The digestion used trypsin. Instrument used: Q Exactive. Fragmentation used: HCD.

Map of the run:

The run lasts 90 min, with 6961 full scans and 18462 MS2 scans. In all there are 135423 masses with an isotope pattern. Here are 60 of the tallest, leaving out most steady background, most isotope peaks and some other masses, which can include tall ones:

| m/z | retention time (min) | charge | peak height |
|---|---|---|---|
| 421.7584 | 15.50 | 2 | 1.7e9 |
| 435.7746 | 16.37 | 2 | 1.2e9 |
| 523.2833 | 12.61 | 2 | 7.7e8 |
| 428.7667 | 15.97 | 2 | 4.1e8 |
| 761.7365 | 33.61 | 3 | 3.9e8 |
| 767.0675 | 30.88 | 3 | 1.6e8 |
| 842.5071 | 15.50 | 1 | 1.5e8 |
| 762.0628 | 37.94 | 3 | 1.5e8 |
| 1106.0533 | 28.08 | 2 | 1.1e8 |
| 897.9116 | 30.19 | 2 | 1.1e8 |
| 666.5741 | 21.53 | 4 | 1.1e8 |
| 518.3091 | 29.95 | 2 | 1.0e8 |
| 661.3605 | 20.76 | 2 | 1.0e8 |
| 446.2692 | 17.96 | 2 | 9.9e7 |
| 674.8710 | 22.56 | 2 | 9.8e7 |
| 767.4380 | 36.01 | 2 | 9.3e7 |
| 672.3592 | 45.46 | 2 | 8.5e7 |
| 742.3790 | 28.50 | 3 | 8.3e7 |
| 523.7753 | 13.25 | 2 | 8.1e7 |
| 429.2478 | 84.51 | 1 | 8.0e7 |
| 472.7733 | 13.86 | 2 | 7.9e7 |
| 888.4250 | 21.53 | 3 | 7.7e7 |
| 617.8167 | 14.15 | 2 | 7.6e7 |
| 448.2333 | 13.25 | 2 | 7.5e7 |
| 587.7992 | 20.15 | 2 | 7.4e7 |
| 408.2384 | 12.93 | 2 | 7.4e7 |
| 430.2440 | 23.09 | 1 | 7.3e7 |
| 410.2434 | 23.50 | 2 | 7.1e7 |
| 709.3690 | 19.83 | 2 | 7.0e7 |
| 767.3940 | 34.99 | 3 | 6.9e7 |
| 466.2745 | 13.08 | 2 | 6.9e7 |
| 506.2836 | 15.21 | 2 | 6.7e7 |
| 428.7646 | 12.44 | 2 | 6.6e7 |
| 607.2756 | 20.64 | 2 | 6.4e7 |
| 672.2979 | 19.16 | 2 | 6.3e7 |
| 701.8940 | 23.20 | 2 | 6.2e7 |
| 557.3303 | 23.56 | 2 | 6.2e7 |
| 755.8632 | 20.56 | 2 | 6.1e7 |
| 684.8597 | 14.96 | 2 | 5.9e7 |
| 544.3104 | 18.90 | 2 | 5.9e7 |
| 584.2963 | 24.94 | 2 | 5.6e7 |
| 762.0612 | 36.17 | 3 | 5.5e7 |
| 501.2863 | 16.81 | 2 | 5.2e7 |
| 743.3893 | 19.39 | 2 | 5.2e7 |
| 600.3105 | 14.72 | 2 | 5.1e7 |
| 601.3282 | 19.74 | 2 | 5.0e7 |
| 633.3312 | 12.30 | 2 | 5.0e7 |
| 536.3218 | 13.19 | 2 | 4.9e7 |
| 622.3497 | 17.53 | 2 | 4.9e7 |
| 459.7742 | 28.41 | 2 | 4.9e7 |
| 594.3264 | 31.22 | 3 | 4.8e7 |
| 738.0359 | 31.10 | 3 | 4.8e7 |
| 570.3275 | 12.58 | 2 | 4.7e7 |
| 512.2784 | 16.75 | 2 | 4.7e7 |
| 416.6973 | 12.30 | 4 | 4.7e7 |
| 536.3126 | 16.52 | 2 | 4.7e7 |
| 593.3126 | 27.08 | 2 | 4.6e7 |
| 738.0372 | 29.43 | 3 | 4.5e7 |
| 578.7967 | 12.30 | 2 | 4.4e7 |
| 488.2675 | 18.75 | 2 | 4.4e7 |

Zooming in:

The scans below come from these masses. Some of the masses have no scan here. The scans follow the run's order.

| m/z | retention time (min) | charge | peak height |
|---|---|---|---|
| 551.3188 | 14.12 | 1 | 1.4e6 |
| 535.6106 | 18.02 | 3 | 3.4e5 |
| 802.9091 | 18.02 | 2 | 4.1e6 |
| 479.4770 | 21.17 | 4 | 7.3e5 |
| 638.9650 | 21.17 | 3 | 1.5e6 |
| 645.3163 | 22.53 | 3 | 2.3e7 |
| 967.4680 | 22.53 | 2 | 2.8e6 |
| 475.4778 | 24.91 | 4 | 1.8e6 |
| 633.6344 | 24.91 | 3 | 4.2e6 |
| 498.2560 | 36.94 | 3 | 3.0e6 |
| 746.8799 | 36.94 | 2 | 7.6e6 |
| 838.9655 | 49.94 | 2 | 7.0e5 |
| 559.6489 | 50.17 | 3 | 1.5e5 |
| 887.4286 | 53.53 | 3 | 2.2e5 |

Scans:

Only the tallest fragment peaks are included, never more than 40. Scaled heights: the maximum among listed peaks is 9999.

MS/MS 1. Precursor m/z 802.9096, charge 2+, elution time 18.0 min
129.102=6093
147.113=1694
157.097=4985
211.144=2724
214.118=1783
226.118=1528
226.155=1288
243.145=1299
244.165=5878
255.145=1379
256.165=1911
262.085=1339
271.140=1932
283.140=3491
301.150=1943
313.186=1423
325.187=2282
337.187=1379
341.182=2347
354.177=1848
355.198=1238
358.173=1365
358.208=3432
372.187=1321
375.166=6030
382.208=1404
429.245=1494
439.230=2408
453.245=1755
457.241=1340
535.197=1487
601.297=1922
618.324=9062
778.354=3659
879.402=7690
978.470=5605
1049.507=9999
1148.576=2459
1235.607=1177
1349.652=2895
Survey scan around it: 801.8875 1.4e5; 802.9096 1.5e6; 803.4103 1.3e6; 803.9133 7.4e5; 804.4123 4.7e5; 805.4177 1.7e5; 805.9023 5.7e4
Shortlist: {"GVVGGSVAVTC[+57.0215]PYNPK": "99%"}
Annotated peaks:
1049.507  y9
618.324  y5
879.402  y7
129.102  a2
375.166  internal PYN
244.165  y2
978.470  y8
157.097  b2
778.354  y6
358.208  y3
1349.652  y13
1148.576  y10
439.230  b6-H2O
341.182  y3-NH3
301.150  internal VGGS
601.297  y5-NH3
256.165  b3
214.118  internal VGG
147.113  y1
429.245  a6
535.197  internal C[+57.0215]PYN
313.186  b4
457.241  b6
262.085  internal TC[+57.0215]
226.155  y2-H2O
1235.607  y11

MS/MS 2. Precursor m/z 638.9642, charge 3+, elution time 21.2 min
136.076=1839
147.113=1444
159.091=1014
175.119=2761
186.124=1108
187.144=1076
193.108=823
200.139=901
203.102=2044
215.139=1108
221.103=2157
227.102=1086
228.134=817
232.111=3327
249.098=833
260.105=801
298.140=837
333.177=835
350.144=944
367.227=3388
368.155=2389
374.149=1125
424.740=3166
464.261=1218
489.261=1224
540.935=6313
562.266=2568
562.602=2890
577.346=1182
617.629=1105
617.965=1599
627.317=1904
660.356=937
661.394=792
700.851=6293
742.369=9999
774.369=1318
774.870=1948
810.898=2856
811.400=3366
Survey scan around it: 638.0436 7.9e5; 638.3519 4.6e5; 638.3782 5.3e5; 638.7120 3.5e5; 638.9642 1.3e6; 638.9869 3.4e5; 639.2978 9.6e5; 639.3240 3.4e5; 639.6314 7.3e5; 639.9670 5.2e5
Shortlist: {"TEHM[+15.9949]FFEEDRIAAFR": "99%"}
Annotated peaks:
742.369  y12-CH4SO 2+
700.851  y11 2+
367.227  y6 2+
424.740  y7 2+
562.602  y13 3+ iso1
175.119  y1
562.266  y13 3+
368.155  b3
203.102  a2
774.870  y12 2+ iso1
627.317  y10 2+
617.965  precursor-CH4SO 3+ iso1
774.369  y12 2+
489.261  y8 2+
464.261  y4
577.346  y5
617.629  precursor-CH4SO 3+
350.144  b3-H2O

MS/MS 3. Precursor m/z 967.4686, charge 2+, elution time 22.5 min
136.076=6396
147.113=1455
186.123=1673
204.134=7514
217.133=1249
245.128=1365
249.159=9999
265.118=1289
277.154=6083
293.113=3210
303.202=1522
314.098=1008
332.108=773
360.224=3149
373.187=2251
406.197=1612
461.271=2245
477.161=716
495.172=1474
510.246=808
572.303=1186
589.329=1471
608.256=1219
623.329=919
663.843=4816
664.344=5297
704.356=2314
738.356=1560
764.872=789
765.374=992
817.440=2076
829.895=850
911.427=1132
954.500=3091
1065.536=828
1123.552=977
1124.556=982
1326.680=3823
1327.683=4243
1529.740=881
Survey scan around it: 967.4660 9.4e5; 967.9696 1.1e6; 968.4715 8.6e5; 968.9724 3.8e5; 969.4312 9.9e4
Shortlist: {"IYESDPFQHLDQTGVGK": "75%"}
Annotated peaks:
249.159  a2
204.134  y2
136.076  imm(Y)
277.154  b2
664.344  y12 2+ iso1
663.843  y12 2+
1327.683  y12 iso1
1326.680  y12
293.113  internal YE
360.224  y4
954.500  y9
704.356  y7
373.187  internal PFQ
461.271  y5
817.440  y8
186.123  y2-H2O
406.197  b3
738.356  internal PFQHLD
303.202  y3
495.172  internal YESD
589.329  y6
147.113  y1
245.128  internal PF
265.118  internal YE-CO
217.133  internal PF-CO
608.256  b5
572.303  y6-NH3
314.098  internal ESD-H2O
765.374  y14 2+ iso1
623.329  internal PFQHL
1065.536  y10-NH3
510.246  internal PFQH
764.872  y14 2+
332.108  internal ESD

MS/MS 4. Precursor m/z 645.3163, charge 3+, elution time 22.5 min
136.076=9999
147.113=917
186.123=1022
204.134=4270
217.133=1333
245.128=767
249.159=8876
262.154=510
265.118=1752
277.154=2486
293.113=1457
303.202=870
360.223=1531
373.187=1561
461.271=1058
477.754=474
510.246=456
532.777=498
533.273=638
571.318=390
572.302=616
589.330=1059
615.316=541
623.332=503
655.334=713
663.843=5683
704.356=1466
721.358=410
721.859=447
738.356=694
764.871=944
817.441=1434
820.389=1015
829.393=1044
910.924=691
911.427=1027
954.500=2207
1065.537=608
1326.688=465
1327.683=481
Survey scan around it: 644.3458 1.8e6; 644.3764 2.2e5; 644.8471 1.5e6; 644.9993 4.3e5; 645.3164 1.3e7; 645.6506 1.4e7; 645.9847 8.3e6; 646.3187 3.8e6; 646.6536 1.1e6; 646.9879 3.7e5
Shortlist: {"IYESDPFQHLDQTGVGK": "75%"}
Annotated peaks:
136.076  imm(Y)
249.159  a2
663.843  y12 2+
204.134  y2
277.154  b2
954.500  y9
265.118  internal YE-CO
373.187  internal PFQ
360.223  y4
704.356  y7
293.113  internal YE
817.441  y8
217.133  internal PF-CO
589.330  y6
461.271  y5
829.393  y15 2+
911.427  y16 2+ iso1
186.123  y2-H2O
820.389  y15-H2O 2+
764.871  y14 2+
147.113  y1
303.202  y3
245.128  internal PF
655.334  y12-NH3 2+
738.356  internal PFQHLD
910.924  y16 2+
533.273  y10-NH3 2+
572.302  y6-NH3
1065.537  y10-NH3
615.316  y11 2+
623.332  internal PFQHL
532.777  y10-H2O 2+
1327.683  y12 iso1
477.754  y9 2+
1326.688  y12
510.246  internal PFQH
721.859  y13 2+ iso1
721.358  y13 2+
571.318  y6-H2O

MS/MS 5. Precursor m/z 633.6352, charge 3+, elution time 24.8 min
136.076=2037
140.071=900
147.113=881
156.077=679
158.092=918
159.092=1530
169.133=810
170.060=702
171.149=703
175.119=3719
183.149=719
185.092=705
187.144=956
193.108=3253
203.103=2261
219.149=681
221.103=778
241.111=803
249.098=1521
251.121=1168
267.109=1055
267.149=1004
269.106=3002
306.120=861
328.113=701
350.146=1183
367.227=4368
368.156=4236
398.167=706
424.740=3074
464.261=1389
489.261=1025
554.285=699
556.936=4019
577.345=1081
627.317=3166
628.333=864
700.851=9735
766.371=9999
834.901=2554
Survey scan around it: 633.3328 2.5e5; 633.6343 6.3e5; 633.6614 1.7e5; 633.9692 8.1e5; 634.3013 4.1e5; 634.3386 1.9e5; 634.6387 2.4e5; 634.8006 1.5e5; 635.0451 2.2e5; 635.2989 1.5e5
Against scan 2, the neutral mass is about 15.99 Da lighter. Recurring here: scan 2's y1, y4, y5, y6 2+, y7 2+, y8 2+, y10 2+ and y11 2+. Moved by the same mass, divided by the ion's charge: scan 2's y12 2+ to 766.371, y13 3+ to 556.936.
Shortlist: {"TEHMFFEEDRIAAFR": "99%"}
Annotated peaks:
766.371  y12 2+
700.851  y11 2+
367.227  y6 2+
368.156  b3
556.936  y13 3+
175.119  y1
627.317  y10 2+
424.740  y7 2+
269.106  internal HM
834.901  y13 2+
203.103  a2
249.098  internal EH-H2O
464.261  y4
350.146  b3-H2O
577.345  y5
267.109  internal EH
489.261  y8 2+
158.092  y1-NH3
241.111  internal HM-CO

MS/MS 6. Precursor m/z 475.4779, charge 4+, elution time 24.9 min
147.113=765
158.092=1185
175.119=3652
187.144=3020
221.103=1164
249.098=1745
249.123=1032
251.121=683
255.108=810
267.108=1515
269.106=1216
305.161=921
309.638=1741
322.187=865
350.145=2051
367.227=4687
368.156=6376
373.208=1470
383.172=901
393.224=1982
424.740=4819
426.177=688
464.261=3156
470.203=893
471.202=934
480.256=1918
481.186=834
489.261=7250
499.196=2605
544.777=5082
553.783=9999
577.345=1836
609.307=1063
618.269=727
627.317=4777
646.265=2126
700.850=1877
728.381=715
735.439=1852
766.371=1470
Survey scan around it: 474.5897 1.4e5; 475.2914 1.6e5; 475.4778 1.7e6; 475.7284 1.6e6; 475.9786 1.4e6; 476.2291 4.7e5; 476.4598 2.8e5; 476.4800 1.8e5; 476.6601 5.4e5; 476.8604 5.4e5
The same neutral mass as scan 5, at another charge and at about the same time. The peaks in common include scan 5's y4, y5, y6 2+, y7 2+, y8 2+, y10 2+, y11 2+ and y12 2+.
Shortlist: {"TEHMFFEEDRIAAFR": "99%"}
Annotated peaks:
553.783  y9 2+
489.261  y8 2+
368.156  b3
544.777  y9-H2O 2+
424.740  y7 2+
627.317  y10 2+
367.227  y6 2+
175.119  y1
464.261  y4
499.196  b4
646.265  b5
350.145  b3-H2O
393.224  y3
480.256  y8-H2O 2+
700.850  y11 2+
577.345  y5
249.098  internal EH-H2O
267.108  internal EH
766.371  y12 2+
269.106  internal HM
158.092  y1-NH3
471.202  a4
305.161  y2-NH3
322.187  y2
481.186  b4-H2O
618.269  a5

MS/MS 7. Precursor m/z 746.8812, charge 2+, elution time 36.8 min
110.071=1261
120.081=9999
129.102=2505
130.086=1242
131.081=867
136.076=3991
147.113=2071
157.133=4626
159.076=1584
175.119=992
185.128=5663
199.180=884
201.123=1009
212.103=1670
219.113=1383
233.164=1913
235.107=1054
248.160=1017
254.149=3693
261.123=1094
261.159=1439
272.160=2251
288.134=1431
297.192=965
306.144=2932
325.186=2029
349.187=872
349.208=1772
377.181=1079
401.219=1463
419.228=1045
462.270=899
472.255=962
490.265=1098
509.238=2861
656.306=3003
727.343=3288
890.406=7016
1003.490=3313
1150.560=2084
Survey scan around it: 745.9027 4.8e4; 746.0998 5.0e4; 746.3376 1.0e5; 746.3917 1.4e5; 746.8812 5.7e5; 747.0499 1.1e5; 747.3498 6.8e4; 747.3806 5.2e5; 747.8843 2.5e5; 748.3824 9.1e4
Shortlist: {"LASAFIYAFC[+57.0215]TTK": "99%"}
Annotated peaks:
120.081  imm(F)
890.406  y7
185.128  b2
157.133  a2
136.076  imm(Y)
254.149  b3-H2O
1003.490  y8
727.343  y6
656.306  y5
306.144  internal SAF
509.238  y4
129.102  y1-H2O
272.160  b3
1150.560  y9
147.113  y1
325.186  b4-H2O
233.164  internal FI-CO
349.208  y3
159.076  internal AS
261.159  internal FI
288.134  internal SAF-H2O
219.113  internal AF
130.086  y1-NH3
490.265  b5
377.181  internal ASAF
235.107  internal YA
419.228  internal SAFI
248.160  y2
472.255  b5-H2O
462.270  a5
131.081  internal AS-CO

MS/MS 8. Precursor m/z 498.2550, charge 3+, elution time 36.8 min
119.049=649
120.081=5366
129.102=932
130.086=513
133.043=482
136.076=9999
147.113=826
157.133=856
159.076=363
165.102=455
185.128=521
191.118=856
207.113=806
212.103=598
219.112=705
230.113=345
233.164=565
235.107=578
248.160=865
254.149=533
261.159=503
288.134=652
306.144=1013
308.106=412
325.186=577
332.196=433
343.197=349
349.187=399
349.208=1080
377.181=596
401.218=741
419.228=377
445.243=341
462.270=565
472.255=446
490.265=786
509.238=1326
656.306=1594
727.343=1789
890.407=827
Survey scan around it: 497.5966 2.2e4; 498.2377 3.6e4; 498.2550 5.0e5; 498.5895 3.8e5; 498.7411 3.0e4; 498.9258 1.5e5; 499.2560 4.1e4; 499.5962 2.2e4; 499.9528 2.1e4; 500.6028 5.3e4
Same neutral mass as scan 7, in a different charge state and at about the same time. Recurring here: that scan's b5, y1, y2, y3, y4, y5, y6 and y7.
Shortlist: {"LASAFIYAFC[+57.0215]TTK": "99%"}
Annotated peaks:
136.076  imm(Y)
120.081  imm(F)
727.343  y6
656.306  y5
509.238  y4
349.208  y3
306.144  internal SAF
129.102  y1-H2O
248.160  y2
157.133  a2
191.118  internal AF-CO
890.407  y7
147.113  y1
207.113  internal YA-CO
490.265  b5
219.112  internal AF
288.134  internal SAF-H2O
212.103  internal ASA-H2O
377.181  internal ASAF
235.107  internal YA
325.186  b4-H2O
462.270  a5
233.164  internal FI-CO
254.149  b3-H2O
185.128  b2
130.086  y1-NH3
261.159  internal FI
133.043  imm(C(cam))
472.255  b5-H2O
332.196  internal AFI
308.106  internal FC[+57.0215]
419.228  internal SAFI
159.076  internal AS
343.197  b4
230.113  internal ASA

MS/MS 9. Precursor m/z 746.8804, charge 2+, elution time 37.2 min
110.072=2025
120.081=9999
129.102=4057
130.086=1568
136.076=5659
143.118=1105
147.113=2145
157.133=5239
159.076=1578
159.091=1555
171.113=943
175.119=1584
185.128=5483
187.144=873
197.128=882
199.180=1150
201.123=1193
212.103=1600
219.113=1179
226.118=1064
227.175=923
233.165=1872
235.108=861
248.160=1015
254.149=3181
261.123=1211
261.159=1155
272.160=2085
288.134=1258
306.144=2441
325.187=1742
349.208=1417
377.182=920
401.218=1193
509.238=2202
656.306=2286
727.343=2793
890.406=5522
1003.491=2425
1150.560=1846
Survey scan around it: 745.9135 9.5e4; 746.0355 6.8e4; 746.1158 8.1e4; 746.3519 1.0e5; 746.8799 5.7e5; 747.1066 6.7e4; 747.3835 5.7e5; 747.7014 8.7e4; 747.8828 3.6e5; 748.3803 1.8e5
Same precursor as scan 7 and at about the same time. Recurring here: scan 7's y2, y3, y4, y5, y6, y7, y8 and y9.
Shortlist: {"LASAFIYAFC[+57.0215]TTK": "99%"}
Annotated peaks:
120.081  imm(F)
136.076  imm(Y)
890.406  y7
185.128  b2
157.133  a2
129.102  y1-H2O
254.149  b3-H2O
727.343  y6
306.144  internal SAF
1003.491  y8
656.306  y5
509.238  y4
147.113  y1
272.160  b3
233.165  internal FI-CO
1150.560  y9
325.187  b4-H2O
159.076  internal AS
130.086  y1-NH3
349.208  y3
288.134  internal SAF-H2O
219.113  internal AF
261.159  internal FI
248.160  y2
377.182  internal ASAF
235.108  internal YA

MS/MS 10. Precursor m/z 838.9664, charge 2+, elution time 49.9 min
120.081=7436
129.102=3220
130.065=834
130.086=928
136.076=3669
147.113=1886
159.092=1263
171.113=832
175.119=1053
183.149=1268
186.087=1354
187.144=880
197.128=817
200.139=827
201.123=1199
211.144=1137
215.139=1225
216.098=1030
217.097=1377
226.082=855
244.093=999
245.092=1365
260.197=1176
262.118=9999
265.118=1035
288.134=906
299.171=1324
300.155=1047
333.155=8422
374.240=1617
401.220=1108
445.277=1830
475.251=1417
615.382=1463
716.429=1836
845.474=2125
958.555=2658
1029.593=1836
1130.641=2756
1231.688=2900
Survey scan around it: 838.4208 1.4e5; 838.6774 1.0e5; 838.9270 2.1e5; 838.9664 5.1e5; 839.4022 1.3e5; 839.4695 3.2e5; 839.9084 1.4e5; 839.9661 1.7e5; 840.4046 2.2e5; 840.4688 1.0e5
Shortlist: {"FNALTTAIETGLANIK": "99%"}
Annotated peaks:
262.118  b2
333.155  b3
120.081  imm(F)
129.102  y1-H2O
1231.688  y12
1130.641  y11
958.555  y9
845.474  y8
147.113  y1
716.429  y7
1029.593  y10
445.277  y4
374.240  y3
615.382  y6
245.092  b2-NH3
186.087  internal NA
299.171  internal NAL
215.139  internal LT
260.197  y2
130.086  y1-NH3
187.144  internal LT-CO
171.113  internal GL
197.128  internal LT-H2O

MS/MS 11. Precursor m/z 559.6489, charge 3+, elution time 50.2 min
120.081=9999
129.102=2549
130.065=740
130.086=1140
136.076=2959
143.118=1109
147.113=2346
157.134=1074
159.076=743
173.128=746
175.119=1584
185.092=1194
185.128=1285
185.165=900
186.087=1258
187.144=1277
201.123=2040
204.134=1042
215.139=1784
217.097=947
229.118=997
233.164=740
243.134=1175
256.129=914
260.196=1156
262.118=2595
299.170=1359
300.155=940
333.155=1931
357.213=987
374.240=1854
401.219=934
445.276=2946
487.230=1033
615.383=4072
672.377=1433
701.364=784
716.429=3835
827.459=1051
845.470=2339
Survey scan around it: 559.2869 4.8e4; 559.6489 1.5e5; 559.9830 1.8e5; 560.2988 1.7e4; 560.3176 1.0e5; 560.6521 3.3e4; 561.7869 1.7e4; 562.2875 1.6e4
Same neutral mass as scan 10, in a different charge state and at about the same time. Shared peaks include scan 10's b3, y1, y2, y3, y4, y6, y7 and y8.
Shortlist: {"FNALTTAIETGLANIK": "99%"}
Annotated peaks:
120.081  imm(F)
615.383  y6
716.429  y7
445.276  y4
262.118  b2
129.102  y1-H2O
147.113  y1
845.470  y8
333.155  b3
374.240  y3
215.139  internal LT
299.170  internal NAL
185.128  internal AL
187.144  internal LT-CO
186.087  internal NA
243.134  internal IE
260.196  y2
130.086  y1-NH3
157.134  internal AL-CO
827.459  y8-H2O
357.213  y3-NH3
701.364  b7-H2O
159.076  internal TG

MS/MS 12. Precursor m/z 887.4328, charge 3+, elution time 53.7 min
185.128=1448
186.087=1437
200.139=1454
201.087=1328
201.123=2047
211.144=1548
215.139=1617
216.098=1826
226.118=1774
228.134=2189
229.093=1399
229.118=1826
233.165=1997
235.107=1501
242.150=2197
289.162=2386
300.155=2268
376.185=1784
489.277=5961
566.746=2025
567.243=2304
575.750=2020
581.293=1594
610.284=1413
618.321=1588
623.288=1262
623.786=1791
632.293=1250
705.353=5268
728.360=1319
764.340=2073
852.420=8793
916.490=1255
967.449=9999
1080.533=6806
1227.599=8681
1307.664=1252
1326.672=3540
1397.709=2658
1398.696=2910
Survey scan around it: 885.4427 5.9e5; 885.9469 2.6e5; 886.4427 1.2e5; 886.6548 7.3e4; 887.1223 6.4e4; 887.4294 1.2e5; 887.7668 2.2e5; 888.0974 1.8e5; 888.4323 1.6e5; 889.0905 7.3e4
Shortlist: {"C[+57.0215]DKGFGVNNTGLAVFLDFSESINR": "99%"}
Annotated peaks:
967.449  y8
852.420  y7
1227.599  y10
1080.533  y9
489.277  y4
705.353  y6
1326.672  y11
1397.709  y12
289.162  y2
567.243  b11-NH3 2+
242.150  internal GLA
228.134  internal IN
764.340  b7
201.123  internal SI
566.746  b11-H2O 2+
575.750  b11 2+
216.098  internal NT
229.118  internal LD
623.786  b12-NH3 2+
376.185  internal FLD
618.321  y5
235.107  internal FS
200.139  internal IN-CO
185.128  internal LA
229.093  internal NN
623.288  b12-H2O 2+
632.293  b12 2+

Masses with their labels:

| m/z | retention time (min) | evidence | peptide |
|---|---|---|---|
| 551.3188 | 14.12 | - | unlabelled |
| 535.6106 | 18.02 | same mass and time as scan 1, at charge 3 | GVVGGSVAVTC[+57.0215]PYNPK |
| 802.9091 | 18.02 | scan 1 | GVVGGSVAVTC[+57.0215]PYNPK |
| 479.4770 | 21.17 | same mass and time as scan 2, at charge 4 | TEHM[+15.9949]FFEEDRIAAFR |
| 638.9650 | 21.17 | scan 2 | TEHM[+15.9949]FFEEDRIAAFR |
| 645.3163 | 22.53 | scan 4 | IYESDPFQHLDQTGVGK (uncertain) |
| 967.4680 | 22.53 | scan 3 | IYESDPFQHLDQTGVGK (uncertain) |
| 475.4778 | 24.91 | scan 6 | TEHMFFEEDRIAAFR |
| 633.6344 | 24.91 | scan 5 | TEHMFFEEDRIAAFR |
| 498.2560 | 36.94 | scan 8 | LASAFIYAFC[+57.0215]TTK |
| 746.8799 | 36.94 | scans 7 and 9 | LASAFIYAFC[+57.0215]TTK |
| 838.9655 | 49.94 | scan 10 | FNALTTAIETGLANIK |
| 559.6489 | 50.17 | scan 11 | FNALTTAIETGLANIK |
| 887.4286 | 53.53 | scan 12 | C[+57.0215]DKGFGVNNTGLAVFLDFSESINR |